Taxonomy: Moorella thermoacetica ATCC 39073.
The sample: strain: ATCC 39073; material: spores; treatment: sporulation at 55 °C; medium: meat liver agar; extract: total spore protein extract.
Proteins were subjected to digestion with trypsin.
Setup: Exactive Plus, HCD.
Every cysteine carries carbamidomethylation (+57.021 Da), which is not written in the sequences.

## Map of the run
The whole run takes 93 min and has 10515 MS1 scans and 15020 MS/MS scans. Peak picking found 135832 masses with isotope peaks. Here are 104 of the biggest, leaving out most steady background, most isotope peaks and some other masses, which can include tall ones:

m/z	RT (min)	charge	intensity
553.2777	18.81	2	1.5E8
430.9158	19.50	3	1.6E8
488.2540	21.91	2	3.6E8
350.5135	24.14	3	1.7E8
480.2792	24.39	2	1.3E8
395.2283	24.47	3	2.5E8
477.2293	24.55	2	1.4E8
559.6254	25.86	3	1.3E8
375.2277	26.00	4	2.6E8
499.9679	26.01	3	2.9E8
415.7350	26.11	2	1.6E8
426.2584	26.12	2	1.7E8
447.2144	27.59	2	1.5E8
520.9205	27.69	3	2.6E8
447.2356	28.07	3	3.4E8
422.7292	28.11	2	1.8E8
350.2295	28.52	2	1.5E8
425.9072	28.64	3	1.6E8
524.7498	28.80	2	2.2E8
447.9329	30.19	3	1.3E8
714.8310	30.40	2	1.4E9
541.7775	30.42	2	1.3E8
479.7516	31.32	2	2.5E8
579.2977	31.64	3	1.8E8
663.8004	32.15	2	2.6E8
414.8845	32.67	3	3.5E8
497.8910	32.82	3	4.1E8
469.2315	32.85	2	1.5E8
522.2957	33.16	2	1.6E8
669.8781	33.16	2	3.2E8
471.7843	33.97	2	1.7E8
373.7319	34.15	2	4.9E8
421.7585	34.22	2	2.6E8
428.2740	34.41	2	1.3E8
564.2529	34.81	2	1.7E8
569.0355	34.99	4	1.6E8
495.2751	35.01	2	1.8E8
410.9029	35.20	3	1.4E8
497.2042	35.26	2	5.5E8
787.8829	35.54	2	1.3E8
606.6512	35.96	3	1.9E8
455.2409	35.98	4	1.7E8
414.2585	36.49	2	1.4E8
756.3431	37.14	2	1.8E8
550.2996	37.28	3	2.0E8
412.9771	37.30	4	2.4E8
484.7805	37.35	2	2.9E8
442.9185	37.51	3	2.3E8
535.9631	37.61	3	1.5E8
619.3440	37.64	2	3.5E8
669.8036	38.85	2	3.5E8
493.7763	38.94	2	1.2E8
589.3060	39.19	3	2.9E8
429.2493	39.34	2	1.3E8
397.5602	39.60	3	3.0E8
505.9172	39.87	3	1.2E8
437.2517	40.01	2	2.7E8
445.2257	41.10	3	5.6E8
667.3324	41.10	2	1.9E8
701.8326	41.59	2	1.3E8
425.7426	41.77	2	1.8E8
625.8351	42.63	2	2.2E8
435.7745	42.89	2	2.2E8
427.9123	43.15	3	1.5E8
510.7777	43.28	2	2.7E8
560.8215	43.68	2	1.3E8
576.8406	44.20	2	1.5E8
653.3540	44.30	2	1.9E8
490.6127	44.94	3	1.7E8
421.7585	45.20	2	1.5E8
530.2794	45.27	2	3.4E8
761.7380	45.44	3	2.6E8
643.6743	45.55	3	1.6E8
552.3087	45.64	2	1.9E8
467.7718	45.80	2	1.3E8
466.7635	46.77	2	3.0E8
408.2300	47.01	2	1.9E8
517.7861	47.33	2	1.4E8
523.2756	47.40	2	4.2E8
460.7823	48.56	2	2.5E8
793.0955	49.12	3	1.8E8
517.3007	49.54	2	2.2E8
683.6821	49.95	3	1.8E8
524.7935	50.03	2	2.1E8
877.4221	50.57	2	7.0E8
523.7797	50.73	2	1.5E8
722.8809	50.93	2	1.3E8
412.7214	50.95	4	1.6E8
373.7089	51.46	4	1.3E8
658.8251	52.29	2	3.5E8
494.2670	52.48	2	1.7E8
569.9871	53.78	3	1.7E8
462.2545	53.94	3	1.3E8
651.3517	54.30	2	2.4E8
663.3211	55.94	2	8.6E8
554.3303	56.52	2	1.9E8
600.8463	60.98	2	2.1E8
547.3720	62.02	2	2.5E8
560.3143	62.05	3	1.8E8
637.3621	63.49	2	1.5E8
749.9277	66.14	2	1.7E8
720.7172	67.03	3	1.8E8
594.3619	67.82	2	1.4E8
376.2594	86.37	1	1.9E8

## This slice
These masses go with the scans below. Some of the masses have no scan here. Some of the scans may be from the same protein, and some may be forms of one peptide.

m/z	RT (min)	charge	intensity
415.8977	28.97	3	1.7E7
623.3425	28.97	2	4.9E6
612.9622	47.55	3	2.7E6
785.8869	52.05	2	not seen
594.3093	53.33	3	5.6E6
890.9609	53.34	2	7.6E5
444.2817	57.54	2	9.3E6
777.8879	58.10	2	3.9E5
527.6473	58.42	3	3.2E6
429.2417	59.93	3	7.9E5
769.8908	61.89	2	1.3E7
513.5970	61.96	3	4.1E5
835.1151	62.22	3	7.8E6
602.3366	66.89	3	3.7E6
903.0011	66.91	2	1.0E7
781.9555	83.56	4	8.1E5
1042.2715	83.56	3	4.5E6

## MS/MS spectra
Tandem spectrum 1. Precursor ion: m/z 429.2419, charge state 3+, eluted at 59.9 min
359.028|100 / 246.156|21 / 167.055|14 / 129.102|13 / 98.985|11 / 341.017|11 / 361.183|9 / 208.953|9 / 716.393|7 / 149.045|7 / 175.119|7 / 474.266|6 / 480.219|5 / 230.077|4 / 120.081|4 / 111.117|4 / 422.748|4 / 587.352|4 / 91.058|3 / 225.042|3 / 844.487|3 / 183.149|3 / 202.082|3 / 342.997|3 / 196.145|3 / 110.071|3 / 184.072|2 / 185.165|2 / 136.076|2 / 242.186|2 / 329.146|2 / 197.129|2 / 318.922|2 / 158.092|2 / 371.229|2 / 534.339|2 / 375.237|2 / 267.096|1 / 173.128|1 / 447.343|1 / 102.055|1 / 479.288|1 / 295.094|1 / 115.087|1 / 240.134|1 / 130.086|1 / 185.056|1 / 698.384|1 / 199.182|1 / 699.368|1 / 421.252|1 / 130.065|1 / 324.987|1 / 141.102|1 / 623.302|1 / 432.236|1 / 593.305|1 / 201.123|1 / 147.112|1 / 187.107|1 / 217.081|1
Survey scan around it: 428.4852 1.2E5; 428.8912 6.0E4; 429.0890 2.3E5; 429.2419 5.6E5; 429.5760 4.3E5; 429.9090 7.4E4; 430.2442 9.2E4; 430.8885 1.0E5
Peak assignments: 175.119 is y1, 246.156 is y2, 361.183 is y3, 474.266 is y4, 587.352 is y5, 716.393 is y6, 844.487 is y7, 422.748 is y7^2+, 479.288 is y8^2+, 230.077 is b2, 329.146 is b3, 699.368 is b6, 158.092 is y1-NH3, 698.384 is y6-H2O, 202.082 is a2, 371.229 is int IKE, 102.055 is E immonium
Proposed peptide: NDVIKEILDAR, 50%; or NDVLKEILDAR, 50%
I/L variants: identical fragment masses.
Protein: Nitric oxide reductase (fprA, Q9FDN7)

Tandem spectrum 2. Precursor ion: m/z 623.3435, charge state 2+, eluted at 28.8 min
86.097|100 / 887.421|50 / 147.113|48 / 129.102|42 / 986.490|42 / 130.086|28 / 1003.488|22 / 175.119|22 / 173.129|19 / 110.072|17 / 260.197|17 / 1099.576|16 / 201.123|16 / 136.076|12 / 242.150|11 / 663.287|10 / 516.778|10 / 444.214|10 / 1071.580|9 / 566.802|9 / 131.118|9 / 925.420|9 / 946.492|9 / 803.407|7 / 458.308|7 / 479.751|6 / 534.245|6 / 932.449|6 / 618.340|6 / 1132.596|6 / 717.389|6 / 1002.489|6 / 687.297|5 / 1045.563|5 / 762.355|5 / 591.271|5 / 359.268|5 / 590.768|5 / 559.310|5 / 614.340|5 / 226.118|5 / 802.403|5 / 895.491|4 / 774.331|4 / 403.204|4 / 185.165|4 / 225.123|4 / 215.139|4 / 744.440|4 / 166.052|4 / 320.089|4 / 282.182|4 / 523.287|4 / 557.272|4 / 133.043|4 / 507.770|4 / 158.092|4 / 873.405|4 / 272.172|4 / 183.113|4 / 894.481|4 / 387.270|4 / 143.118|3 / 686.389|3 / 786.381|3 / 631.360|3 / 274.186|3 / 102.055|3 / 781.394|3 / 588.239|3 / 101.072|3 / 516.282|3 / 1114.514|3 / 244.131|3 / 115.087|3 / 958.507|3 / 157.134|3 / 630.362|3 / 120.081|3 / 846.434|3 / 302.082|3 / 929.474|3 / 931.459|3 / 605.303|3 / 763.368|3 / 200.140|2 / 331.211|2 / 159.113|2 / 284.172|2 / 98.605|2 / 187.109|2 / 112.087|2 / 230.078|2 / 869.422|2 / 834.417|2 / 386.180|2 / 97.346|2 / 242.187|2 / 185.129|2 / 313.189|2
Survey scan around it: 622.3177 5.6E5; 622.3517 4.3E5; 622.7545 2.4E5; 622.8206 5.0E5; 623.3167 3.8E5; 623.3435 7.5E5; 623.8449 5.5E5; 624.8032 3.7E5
Peak assignments: 147.113 is y1, 260.197 is y2, 359.268 is y3, 744.440 is y6, 946.492 is y8, 1045.563 is y9, 523.287 is y9^2+, 1132.596 is y10, 566.802 is y10^2+, 201.123 is b2, 887.421 is b8, 444.214 is b8^2+, 986.490 is b9, 1099.576 is b10, 129.102 is y1-H2O, 130.086 is y1-NH3, 242.187 is y2-H2O, 929.474 is y8-NH3, 183.113 is b2-H2O, 282.182 is b3-H2O, 173.129 is a2, 1071.580 is a10, 614.340 is precursor-H2O^2+, 159.113 is int SV-CO, 187.109 is int SV, 230.078 is int ND, 386.180 is int DRN, 86.097 is L/I immonium, 112.087 is R-NH3 immonium
Proposed peptide: LSVSDRNDVIK, 50%; or LSVSDRNDVLK, 50%
I/L variants: identical fragment masses.
Protein: Nitric oxide reductase (fprA, Q9FDN7)

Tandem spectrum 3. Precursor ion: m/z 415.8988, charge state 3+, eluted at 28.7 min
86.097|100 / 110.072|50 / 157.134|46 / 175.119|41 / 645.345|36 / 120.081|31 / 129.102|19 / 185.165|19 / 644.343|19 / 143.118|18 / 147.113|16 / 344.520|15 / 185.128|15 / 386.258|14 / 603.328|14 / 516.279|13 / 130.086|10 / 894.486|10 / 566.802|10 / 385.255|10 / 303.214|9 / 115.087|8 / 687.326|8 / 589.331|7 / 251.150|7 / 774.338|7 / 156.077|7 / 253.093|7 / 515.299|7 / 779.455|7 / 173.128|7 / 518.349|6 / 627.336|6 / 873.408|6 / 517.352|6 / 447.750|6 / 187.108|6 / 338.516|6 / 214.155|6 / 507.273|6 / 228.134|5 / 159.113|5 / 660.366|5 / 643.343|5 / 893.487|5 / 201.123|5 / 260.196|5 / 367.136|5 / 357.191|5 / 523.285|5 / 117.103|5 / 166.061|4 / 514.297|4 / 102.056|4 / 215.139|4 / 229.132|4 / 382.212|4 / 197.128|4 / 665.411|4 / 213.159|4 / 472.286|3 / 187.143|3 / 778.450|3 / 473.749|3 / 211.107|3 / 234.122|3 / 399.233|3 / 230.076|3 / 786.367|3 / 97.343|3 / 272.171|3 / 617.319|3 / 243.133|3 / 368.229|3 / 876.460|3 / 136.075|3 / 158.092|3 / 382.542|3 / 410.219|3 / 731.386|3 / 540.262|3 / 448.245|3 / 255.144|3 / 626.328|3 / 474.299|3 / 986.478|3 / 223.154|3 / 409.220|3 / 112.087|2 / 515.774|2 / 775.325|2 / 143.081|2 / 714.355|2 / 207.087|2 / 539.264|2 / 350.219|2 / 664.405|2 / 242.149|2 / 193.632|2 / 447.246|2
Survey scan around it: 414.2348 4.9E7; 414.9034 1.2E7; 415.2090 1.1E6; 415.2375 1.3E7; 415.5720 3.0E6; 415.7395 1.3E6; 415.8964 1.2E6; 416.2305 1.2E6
Peak assignments: 147.113 is y1, 260.196 is y2, 473.749 is y8^2+, 523.285 is y9^2+, 566.802 is y10^2+, 201.123 is b2, 129.102 is y1-H2O, 130.086 is y1-NH3, 173.128 is a2, 410.219 is precursor-NH3^3+, 86.097 is L/I immonium, 112.087 is R-NH3 immonium
Proposed peptide: LSVSDRNDVIK, 50%; or LSVSDRNDVLK, 50%
I/L variants: identical fragment masses.
Protein: Nitric oxide reductase (fprA, Q9FDN7)

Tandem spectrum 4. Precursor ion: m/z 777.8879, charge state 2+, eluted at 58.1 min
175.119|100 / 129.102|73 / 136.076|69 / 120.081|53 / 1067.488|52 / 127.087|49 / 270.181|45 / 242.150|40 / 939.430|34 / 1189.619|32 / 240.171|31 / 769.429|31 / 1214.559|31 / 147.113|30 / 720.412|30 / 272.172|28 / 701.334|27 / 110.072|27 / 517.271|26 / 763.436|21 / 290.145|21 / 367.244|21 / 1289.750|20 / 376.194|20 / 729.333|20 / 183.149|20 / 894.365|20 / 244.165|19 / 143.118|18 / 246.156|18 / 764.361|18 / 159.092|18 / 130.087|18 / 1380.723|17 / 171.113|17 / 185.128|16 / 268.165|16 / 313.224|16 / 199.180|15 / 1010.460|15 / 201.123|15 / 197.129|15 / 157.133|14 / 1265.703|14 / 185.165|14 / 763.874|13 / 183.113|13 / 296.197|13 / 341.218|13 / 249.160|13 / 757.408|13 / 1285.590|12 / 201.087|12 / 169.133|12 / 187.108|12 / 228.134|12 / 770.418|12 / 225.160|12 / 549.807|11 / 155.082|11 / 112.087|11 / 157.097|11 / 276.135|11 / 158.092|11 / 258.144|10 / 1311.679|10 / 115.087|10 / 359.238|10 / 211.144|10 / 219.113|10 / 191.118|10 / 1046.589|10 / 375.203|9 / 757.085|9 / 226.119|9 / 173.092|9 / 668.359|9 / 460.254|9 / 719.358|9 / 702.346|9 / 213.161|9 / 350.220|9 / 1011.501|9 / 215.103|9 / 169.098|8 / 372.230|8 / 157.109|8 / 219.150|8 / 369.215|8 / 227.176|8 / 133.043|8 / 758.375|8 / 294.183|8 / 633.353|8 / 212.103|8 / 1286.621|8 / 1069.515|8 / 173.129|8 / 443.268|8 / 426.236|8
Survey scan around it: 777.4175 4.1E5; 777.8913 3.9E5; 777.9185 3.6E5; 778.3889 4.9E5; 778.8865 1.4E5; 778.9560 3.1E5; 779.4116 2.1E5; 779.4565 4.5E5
Peak assignments: 147.113 is y1, 460.254 is y5, 517.271 is y6, 939.430 is y9, 1010.460 is y10, 1067.488 is y11, 1214.559 is y12, 1285.590 is y13, 157.097 is b2, 270.181 is b3, 341.218 is b4, 130.087 is y1-NH3, 258.144 is y2-NH3, 129.102 is a2, 313.224 is a4, 242.150 is int GLA, 276.135 is int AFG, 120.081 is F immonium, 136.076 is Y immonium, 159.092 is W immonium
Proposed peptide: VGLAFGAYGW(ox)GGGAQK, 75%
Protein: Nitric oxide reductase (fprA, Q9FDN7), if the peptide is right

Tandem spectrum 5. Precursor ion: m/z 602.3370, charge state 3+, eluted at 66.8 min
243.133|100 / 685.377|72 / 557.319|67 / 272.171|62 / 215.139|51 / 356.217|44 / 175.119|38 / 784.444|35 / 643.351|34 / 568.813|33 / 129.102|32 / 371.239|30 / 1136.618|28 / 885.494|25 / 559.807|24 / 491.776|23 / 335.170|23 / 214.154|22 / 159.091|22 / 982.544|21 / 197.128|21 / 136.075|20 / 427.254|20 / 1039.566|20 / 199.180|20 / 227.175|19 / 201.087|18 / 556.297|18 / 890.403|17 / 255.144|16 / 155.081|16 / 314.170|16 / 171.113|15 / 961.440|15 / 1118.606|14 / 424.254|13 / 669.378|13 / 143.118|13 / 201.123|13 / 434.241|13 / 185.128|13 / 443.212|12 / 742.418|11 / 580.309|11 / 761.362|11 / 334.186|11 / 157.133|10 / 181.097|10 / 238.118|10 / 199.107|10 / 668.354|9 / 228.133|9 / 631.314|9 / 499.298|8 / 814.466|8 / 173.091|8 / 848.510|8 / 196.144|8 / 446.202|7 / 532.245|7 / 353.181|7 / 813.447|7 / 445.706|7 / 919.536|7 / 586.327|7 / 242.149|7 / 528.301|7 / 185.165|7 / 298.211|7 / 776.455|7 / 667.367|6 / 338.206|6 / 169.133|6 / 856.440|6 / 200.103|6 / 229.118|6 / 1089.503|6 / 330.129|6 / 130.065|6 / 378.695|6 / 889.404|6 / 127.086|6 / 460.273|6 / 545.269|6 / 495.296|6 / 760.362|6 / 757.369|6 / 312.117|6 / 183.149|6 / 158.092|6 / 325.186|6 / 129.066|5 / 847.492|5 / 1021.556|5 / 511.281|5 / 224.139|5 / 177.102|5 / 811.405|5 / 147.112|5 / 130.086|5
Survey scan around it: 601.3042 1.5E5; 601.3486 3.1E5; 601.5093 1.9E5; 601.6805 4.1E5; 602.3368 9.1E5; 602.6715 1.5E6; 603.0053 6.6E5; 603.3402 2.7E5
Peak assignments: 175.119 is y1, 272.171 is y2, 371.239 is y3, 557.319 is y4, 685.377 is y5, 784.444 is y6, 885.494 is y7, 982.544 is y8, 491.776 is y8^2+, 1039.566 is y9, 1136.618 is y10, 568.813 is y10^2+, 243.133 is b2, 356.217 is b3, 669.378 is b6, 1021.556 is b10, 158.092 is y1-NH3, 255.144 is y2-NH3, 668.354 is y5-NH3, 434.241 is y7-H2O^2+, 511.281 is y9-H2O^2+, 1118.606 is y10-H2O, 559.807 is y10-H2O^2+, 338.206 is b3-H2O, 215.139 is a2, 127.086 is int PG-CO, 155.081 is int PG, 157.133 is int IA-CO, 169.133 is int VP-CO, 171.113 is int PT-CO, 173.091 is int AE-CO, 181.097 is int PT-H2O, 185.128 is int IA, 197.128 is int VP, 199.107 is int PT, 199.180 is int LI-CO, 201.087 is int AE, 201.123 is int TV, 227.175 is int LI, 228.133 is int VQ, 298.211 is int LIA, 314.170 is int IAE, 353.181 is int PGPT, 427.254 is int ELIA, 580.309 is int PGPTVQ, 159.091 is W immonium
Proposed peptide: IELIAEPGPTVQWVPR, 99%
Protein: Nitric oxide reductase (fprA, Q9FDN7)

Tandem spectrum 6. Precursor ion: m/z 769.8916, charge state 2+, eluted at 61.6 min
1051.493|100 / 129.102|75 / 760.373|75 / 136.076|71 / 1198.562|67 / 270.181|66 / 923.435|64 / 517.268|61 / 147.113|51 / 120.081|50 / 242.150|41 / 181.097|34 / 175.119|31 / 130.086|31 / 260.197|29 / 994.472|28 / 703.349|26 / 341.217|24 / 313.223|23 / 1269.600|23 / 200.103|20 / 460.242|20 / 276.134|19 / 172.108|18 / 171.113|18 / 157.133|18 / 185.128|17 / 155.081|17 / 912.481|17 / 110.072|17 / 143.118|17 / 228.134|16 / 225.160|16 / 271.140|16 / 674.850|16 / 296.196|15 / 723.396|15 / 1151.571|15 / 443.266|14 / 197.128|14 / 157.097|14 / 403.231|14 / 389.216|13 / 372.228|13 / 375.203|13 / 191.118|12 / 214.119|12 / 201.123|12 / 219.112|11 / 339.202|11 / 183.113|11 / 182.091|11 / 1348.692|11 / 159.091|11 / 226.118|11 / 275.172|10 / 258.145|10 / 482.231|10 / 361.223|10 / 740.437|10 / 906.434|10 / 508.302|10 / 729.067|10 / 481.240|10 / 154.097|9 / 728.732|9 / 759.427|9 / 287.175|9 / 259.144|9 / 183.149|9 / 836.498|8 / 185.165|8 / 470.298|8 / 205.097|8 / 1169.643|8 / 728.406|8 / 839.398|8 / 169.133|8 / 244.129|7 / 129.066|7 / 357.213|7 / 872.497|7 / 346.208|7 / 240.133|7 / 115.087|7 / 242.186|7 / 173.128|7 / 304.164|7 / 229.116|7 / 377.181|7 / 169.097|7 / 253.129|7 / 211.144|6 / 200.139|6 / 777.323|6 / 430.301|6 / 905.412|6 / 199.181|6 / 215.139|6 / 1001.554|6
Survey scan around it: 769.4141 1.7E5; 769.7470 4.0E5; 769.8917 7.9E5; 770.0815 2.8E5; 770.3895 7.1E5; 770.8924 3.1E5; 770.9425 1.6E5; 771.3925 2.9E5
Peak assignments: 147.113 is y1, 275.172 is y2, 346.208 is y3, 403.231 is y4, 517.268 is y6, 703.349 is y7, 760.373 is y8, 923.435 is y9, 994.472 is y10, 1051.493 is y11, 1198.562 is y12, 1269.600 is y13, 157.097 is b2, 270.181 is b3, 341.217 is b4, 130.086 is y1-NH3, 258.145 is y2-NH3, 129.102 is a2, 242.186 is a3, 313.223 is a4, 129.066 is int GA, 143.118 is int GL-CO, 157.133 is int LA-CO, 171.113 is int GL, 172.108 is int AQ-CO, 185.128 is int LA, 191.118 is int AF-CO, 200.103 is int AQ, 205.097 is int FG, 219.112 is int AF, 242.150 is int GLA, 276.134 is int AFG, 389.216 is int GLAF, 120.081 is F immonium, 136.076 is Y immonium, 159.091 is W immonium
Proposed peptide: VGLAFGAYGWGGGAQK, 99%
Protein: Nitric oxide reductase (fprA, Q9FDN7)

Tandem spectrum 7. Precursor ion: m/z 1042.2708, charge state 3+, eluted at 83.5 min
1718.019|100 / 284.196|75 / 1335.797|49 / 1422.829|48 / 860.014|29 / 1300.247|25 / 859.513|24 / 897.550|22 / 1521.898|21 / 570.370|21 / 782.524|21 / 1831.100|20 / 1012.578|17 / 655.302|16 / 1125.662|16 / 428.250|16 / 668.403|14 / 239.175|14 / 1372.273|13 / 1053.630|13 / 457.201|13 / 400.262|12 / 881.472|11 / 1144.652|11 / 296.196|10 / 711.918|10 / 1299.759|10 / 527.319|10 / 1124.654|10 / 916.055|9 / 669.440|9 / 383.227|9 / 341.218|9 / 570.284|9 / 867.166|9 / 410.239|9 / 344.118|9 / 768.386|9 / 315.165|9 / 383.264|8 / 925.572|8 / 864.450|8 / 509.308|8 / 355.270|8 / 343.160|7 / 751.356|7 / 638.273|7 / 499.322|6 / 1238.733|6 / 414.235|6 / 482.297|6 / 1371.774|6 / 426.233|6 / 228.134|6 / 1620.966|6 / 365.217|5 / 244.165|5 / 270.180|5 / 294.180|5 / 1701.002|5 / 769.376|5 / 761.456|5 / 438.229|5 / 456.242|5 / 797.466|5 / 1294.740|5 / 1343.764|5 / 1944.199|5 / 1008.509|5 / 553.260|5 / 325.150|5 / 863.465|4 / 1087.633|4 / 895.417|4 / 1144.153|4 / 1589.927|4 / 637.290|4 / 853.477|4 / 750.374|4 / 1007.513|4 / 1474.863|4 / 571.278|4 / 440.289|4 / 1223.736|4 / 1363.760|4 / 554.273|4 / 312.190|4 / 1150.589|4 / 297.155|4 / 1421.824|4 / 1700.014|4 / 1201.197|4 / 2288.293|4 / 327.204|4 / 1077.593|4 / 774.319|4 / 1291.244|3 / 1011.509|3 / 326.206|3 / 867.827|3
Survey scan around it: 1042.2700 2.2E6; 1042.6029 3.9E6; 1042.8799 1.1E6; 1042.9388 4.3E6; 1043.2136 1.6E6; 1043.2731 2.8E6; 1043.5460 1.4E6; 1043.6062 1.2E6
Peak assignments: 244.165 is y2, 400.262 is y3, 570.370 is y5, 669.440 is y6, 782.524 is y7, 897.550 is y8, 1012.578 is y9, 1125.662 is y10, 1335.797 is y12, 668.403 is y12^2+, 1422.829 is y13, 711.918 is y13^2+, 1521.898 is y14, 761.456 is y14^2+, 1620.966 is y15, 1718.019 is y16, 859.513 is y16^2+, 1831.100 is y17, 916.055 is y17^2+, 1944.199 is y18, 1144.153 is y21^2+, 1371.774 is y26^2+, 284.196 is b3, 383.264 is b4, 440.289 is b5, 527.319 is b6, 1700.014 is y16-H2O, 1701.002 is y16-NH3, 509.308 is b6-H2O, 355.270 is a4, 499.322 is a6, 228.134 is int IN, 270.180 is int LVG, 294.180 is int PTI-H2O, 296.196 is int PVV, 312.190 is int PTI, 343.160 is int NDI, 344.118 is int NND, 383.227 is int PVVS, 426.233 is int PTIN, 456.242 is int NDIL, 457.201 is int INND, 655.302 is int PTINND, 860.014 is y16^2+ isotope, 1144.652 is y21^2+ isotope, 1372.273 is y26^2+ isotope
Proposed peptide: AVLVGSPTINNDILPVVSPLLDDLVGLRPK, 99%
Protein: Nitric oxide reductase (fprA, Q9FDN7)

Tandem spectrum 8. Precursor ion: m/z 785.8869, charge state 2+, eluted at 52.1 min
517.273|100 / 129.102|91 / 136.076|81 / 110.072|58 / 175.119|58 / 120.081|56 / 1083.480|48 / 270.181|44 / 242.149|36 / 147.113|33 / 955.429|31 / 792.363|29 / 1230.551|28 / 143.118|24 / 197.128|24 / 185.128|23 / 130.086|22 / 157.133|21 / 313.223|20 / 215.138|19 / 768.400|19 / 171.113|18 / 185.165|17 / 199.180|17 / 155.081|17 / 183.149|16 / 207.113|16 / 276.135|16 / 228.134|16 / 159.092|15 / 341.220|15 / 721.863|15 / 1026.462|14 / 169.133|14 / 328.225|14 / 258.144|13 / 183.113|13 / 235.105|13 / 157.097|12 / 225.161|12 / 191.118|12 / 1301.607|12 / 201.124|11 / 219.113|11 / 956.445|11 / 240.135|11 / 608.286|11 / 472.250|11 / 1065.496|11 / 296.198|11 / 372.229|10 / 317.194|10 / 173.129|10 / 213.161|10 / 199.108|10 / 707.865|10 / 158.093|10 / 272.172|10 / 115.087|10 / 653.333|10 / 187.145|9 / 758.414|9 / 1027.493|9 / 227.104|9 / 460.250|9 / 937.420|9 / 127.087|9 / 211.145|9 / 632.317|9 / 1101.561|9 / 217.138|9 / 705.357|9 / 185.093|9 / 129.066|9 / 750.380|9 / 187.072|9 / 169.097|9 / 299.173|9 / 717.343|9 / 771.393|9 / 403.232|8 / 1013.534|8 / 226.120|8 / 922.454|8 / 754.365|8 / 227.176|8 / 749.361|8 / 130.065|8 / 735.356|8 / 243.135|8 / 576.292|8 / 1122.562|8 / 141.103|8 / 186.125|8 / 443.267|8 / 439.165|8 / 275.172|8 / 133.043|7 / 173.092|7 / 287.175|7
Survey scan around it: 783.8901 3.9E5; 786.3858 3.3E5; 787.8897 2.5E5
Against scan 6, the neutral mass is about 31.99 Da heavier. The peaks in common include scan 6's b2, b3, b4, y1, y2, y4 and y6. Shifted by that mass: that scan's y8 to 792.363, y9 to 955.429, y10 to 1026.462, y11 to 1083.480, y12 to 1230.551.
Peak assignments: 147.113 is y1, 275.172 is y2, 403.232 is y4, 460.250 is y5, 517.273 is y6, 792.363 is y8, 955.429 is y9, 1026.462 is y10, 1083.480 is y11, 1230.551 is y12, 1301.607 is y13, 157.097 is b2, 270.181 is b3, 341.220 is b4, 130.086 is y1-NH3, 258.144 is y2-NH3, 129.102 is a2, 313.223 is a4, 242.149 is int GLA, 276.135 is int AFG, 439.165 is int YGW(diox), 120.081 is F immonium, 136.076 is Y immonium, 159.092 is W immonium
Proposed peptide: VGLAFGAYGW(diox)GGGAQK, 90%
Protein: Nitric oxide reductase (fprA, Q9FDN7)

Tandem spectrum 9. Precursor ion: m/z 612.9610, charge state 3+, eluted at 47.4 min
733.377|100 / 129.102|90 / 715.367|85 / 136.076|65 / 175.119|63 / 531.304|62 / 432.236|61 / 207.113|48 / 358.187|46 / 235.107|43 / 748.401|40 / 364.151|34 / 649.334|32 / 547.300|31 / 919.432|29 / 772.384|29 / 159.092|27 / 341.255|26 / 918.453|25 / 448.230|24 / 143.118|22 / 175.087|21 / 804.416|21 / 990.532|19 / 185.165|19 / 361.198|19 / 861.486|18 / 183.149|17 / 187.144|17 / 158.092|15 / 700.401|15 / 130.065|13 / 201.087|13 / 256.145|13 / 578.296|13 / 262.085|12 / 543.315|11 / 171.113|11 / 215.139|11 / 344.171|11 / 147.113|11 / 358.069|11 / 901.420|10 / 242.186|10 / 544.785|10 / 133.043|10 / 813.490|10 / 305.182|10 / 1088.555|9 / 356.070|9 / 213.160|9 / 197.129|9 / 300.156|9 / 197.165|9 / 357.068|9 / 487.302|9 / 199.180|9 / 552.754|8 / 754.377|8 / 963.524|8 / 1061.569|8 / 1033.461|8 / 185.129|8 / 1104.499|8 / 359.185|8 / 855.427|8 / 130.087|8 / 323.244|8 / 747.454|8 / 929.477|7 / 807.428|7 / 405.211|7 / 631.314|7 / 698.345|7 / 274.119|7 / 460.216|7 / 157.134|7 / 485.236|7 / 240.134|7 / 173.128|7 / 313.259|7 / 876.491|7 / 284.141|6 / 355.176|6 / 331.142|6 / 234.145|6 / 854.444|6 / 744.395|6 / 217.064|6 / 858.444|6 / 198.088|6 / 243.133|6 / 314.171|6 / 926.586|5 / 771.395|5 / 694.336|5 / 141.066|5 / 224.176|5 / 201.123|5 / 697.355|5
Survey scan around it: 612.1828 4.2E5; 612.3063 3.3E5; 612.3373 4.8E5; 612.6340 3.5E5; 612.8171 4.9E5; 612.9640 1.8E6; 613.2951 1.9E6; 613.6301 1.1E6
Peak assignments: no ion series assigned
Proposed peptide: unidentified

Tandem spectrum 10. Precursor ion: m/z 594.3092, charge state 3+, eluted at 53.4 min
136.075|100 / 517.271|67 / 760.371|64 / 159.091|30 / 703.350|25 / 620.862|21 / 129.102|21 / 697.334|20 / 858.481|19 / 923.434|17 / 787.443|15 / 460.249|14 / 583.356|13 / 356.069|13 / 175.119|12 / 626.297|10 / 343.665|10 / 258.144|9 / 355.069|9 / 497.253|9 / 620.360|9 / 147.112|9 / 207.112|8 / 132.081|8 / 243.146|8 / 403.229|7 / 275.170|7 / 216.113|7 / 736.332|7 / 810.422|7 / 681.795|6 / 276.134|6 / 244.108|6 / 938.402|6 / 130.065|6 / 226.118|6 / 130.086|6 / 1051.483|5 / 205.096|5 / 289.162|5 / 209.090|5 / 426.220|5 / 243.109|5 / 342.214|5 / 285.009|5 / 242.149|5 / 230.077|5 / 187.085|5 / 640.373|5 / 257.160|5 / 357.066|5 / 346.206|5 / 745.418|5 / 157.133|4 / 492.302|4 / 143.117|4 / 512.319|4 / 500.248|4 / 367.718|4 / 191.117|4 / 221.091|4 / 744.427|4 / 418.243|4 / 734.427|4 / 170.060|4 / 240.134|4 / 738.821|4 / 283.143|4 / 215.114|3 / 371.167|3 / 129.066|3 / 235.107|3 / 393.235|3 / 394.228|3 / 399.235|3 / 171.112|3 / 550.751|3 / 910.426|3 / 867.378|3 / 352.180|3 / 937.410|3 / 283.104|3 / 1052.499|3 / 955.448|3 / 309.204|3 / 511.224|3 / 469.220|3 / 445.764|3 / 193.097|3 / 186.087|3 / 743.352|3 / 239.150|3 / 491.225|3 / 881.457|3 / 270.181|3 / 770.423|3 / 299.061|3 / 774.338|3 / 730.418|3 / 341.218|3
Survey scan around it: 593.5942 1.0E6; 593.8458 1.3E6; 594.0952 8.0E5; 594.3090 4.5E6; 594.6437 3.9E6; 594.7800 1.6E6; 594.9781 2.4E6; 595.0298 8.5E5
Relative to scan 6, this peptide measures about 242.14 Da heavier. The peaks in common include that scan's y2, y3, y4, y6, y7, y8, y9 and y11. Moved by the same mass: scan 6's b2 to 399.235 (b4 here), b3 to 512.319 (b5 here), b4 to 583.356 (b6 here).
Peak assignments: 147.112 is y1, 275.170 is y2, 346.206 is y3, 403.229 is y4, 460.249 is y5, 517.271 is y6, 703.350 is y7, 352.180 is y7^2+, 760.371 is y8, 923.434 is y9, 1051.483 is y11, 243.146 is b2, 342.214 is b3, 399.235 is b4, 512.319 is b5, 583.356 is b6, 730.418 is b7, 787.443 is b8, 394.228 is b8^2+, 858.481 is b9, 129.102 is y1-H2O, 130.086 is y1-NH3, 257.160 is y2-H2O, 258.144 is y2-NH3, 500.248 is y6-NH3, 343.665 is y7-NH3^2+, 743.352 is y8-NH3, 226.118 is b2-NH3, 191.117 is b4-H2O^2+, 770.423 is b8-NH3, 129.066 is int GA, 143.117 is int GL-CO, 171.112 is int GL, 186.087 is int GGA, 193.097 is int YG-CO, 205.096 is int FG, 207.112 is int AY-CO, 216.113 is int GW-CO, 221.091 is int YG, 235.107 is int AY, 242.149 is int GLA, 243.109 is int GGGA, 244.108 is int GW, 270.181 is int VGL, 276.134 is int AFG, 341.218 is int VGLA, 136.075 is Y immonium, 159.091 is W immonium
Proposed peptide: NKVGLAFGAYGWGGGAQK, 99%
Protein: Nitric oxide reductase (fprA, Q9FDN7)

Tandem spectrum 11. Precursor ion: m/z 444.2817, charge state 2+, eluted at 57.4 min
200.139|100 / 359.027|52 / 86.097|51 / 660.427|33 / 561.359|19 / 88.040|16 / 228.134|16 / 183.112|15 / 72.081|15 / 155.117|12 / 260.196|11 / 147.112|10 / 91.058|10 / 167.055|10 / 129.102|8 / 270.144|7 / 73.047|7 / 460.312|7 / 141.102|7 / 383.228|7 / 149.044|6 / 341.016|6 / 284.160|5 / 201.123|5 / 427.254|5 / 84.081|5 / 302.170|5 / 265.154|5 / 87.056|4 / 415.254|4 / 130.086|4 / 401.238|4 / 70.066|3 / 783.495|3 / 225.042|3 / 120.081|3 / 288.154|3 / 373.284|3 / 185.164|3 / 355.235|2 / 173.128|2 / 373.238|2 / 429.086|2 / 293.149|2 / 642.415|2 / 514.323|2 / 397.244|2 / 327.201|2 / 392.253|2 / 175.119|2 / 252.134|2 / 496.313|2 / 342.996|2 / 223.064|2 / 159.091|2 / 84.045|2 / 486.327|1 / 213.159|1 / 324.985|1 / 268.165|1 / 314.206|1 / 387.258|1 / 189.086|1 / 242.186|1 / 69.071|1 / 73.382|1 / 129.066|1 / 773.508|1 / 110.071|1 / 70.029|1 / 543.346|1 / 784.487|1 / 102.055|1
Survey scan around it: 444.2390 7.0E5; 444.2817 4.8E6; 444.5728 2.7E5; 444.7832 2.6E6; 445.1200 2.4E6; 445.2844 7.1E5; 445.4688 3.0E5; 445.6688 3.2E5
Peak assignments: 147.112 is y1, 260.196 is y2, 460.312 is y4, 561.359 is y5, 660.427 is y6, 773.508 is y7, 387.258 is y7^2+, 228.134 is b2, 327.201 is b3, 129.102 is y1-H2O, 130.086 is y1-NH3, 242.186 is y2-H2O, 543.346 is y5-H2O, 642.415 is y6-H2O, 87.056 is a1, 200.139 is a2, 173.128 is int VT-CO, 183.112 is int VT-H2O, 185.164 is int IV-CO, 189.086 is int TS, 201.123 is int VT, 213.159 is int IV, 270.144 is int VTS-H2O, 284.160 is int TSL-H2O, 288.154 is int VTS, 302.170 is int TSL, 314.206 is int IVT, 401.238 is int IVTS, 415.254 is int TSLL, 72.081 is V immonium, 84.081 is K-NH3 immonium, 86.097 is L/I immonium
Proposed peptide: NIVTSLLK, 99%
Protein: Large ribosomal subunit protein bL17 (rplQ, Q2RFS7)

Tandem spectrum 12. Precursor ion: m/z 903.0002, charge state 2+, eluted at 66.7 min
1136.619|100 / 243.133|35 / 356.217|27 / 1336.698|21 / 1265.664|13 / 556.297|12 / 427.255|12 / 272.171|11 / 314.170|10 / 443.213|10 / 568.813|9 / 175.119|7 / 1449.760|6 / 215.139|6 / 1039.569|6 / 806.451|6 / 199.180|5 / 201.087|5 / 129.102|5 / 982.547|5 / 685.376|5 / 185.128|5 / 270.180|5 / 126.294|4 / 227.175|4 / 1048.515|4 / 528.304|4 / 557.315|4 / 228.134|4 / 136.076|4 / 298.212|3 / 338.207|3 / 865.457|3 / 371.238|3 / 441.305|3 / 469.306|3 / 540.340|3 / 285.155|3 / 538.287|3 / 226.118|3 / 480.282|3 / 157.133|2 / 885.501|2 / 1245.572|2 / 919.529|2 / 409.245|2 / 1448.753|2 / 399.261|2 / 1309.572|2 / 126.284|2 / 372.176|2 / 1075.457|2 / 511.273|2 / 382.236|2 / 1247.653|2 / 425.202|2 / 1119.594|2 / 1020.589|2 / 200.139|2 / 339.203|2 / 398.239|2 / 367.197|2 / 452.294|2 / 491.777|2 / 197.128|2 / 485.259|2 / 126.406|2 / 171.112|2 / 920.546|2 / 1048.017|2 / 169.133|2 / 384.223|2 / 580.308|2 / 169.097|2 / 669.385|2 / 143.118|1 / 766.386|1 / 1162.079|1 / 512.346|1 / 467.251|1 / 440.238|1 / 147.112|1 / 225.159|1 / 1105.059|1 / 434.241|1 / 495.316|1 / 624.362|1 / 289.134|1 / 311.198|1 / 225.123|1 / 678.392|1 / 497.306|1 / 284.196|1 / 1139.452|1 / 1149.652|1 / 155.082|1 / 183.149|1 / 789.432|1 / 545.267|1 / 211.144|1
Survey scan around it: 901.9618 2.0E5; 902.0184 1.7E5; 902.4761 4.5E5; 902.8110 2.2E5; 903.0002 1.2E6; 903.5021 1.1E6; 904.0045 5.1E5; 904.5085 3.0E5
The same neutral mass as scan 5, at another charge and at about the same time. The peaks in common include scan 5's y4, y5, y7, y8, y8^2+, y9, y10 and y10^2+.
Peak assignments: 175.119 is y1, 272.171 is y2, 371.238 is y3, 557.315 is y4, 685.376 is y5, 885.501 is y7, 982.547 is y8, 491.777 is y8^2+, 1039.569 is y9, 1136.619 is y10, 568.813 is y10^2+, 1265.664 is y11, 1336.698 is y12, 1449.760 is y13, 243.133 is b2, 356.217 is b3, 469.306 is b4, 540.340 is b5, 669.385 is b6, 511.273 is y9-H2O^2+, 1119.594 is y10-NH3, 1247.653 is y11-H2O, 225.123 is b2-H2O, 338.207 is b3-H2O, 215.139 is a2, 441.305 is a4, 512.346 is a5, 155.082 is int PG, 157.133 is int IA-CO, 169.133 is int VP-CO, 185.128 is int IA, 197.128 is int VP, 199.180 is int LI-CO, 200.139 is int VQ-CO, 201.087 is int AE, 227.175 is int LI, 228.134 is int VQ, 298.212 is int LIA, 314.170 is int IAE, 427.255 is int ELIA, 580.308 is int PGPTVQ
Proposed peptide: IELIAEPGPTVQWVPR, 99%
Protein: Nitric oxide reductase (fprA, Q9FDN7)

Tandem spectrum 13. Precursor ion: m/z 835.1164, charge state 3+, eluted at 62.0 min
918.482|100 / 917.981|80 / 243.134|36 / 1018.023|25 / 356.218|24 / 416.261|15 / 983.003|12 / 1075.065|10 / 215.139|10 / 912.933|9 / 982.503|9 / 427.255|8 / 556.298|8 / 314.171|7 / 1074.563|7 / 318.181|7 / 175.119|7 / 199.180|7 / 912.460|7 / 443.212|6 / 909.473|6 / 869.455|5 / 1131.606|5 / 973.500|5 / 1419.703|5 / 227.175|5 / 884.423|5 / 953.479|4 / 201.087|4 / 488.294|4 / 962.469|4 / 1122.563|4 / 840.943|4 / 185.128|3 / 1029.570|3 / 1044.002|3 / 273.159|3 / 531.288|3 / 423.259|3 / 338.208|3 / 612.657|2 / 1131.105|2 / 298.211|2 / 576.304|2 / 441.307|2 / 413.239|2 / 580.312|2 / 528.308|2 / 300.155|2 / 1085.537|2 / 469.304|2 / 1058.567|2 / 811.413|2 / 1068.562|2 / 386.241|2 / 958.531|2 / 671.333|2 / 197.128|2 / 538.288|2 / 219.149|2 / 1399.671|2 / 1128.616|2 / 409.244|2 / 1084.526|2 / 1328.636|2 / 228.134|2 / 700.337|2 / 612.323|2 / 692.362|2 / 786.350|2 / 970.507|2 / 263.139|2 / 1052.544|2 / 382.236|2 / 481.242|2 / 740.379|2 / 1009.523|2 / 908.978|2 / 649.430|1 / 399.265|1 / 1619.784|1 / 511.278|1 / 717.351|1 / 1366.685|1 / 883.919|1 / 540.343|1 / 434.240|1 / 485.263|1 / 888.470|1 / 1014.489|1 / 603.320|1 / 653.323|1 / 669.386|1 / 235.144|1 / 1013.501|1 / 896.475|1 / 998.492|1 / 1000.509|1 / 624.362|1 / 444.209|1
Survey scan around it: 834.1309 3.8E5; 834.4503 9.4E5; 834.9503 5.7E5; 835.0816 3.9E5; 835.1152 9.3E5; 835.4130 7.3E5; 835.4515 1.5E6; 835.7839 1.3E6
Relative to scan 5, the neutral mass is about 698.34 Da heavier. The peaks in common include that scan's b2, b3, b6 and y1. Shifted by that mass, divided by the ion's charge: scan 5's y2 to 970.507 (y8 here), y8^2+ to 840.943 (y14^2+ here), y10^2+ to 917.981 (y16^2+ here).
Peak assignments: 175.119 is y1, 416.261 is y3, 531.288 is y4, 717.351 is y6, 970.507 is y8, 692.362 is y11^2+, 840.943 is y14^2+, 869.455 is y15^2+, 917.981 is y16^2+, 982.503 is y17^2+, 1018.023 is y18^2+, 1074.563 is y19^2+, 1131.105 is y20^2+, 243.134 is b2, 356.218 is b3, 469.304 is b4, 540.343 is b5, 669.386 is b6, 953.479 is y8-NH3, 1052.544 is y9-NH3, 1366.685 is y11-NH3, 908.978 is y16-H2O^2+, 909.473 is y16-NH3^2+, 973.500 is y17-H2O^2+, 338.208 is b3-H2O, 215.139 is a2, 441.307 is a4, 185.128 is int IA, 197.128 is int VP, 199.180 is int LI-CO, 201.087 is int AE, 227.175 is int LI, 228.134 is int VQ, 298.211 is int LIA, 314.171 is int IAE, 427.255 is int ELIA, 580.312 is int PGPTVQ, 918.482 is y16^2+ isotope, 983.003 is y17^2+ isotope, 1075.065 is y19^2+ isotope, 1131.606 is y20^2+ isotope
Proposed peptide: IELIAEPGPTVQWVPRGEDLQR, 99%
Protein: Nitric oxide reductase (fprA, Q9FDN7)

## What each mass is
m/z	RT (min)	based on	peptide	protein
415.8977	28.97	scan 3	LSVSDRNDVIK (I or L uncertain)	fprA
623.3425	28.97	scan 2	LSVSDRNDVIK (I or L uncertain)	fprA
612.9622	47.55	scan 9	unknown	-
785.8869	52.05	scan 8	VGLAFGAYGW(diox)GGGAQK	fprA
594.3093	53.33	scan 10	NKVGLAFGAYGWGGGAQK	fprA
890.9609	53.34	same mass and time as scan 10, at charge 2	NKVGLAFGAYGWGGGAQK	fprA
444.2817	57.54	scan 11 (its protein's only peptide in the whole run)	NIVTSLLK	rplQ (rests on one peptide)
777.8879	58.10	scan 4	VGLAFGAYGW(ox)GGGAQK (uncertain)	fprA, if the peptide is right
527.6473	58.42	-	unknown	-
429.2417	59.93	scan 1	NDVIKEILDAR (I or L uncertain)	fprA
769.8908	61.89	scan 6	VGLAFGAYGWGGGAQK	fprA
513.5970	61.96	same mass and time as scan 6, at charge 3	VGLAFGAYGWGGGAQK	fprA
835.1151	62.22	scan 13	IELIAEPGPTVQWVPRGEDLQR	fprA
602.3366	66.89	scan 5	IELIAEPGPTVQWVPR	fprA
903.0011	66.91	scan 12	IELIAEPGPTVQWVPR	fprA
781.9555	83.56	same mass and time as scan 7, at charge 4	AVLVGSPTINNDILPVVSPLLDDLVGLRPK	fprA
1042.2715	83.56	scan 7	AVLVGSPTINNDILPVVSPLLDDLVGLRPK	fprA

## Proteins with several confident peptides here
- Scans 1, 2, 3, 5, 6, 7, 8, 10, 12 and 13: 7 peptides of Nitric oxide reductase (fprA, Q9FDN7). These scans cover residues 289-353 and 364-385 of its 399 residues. Scan 4 may belong here too.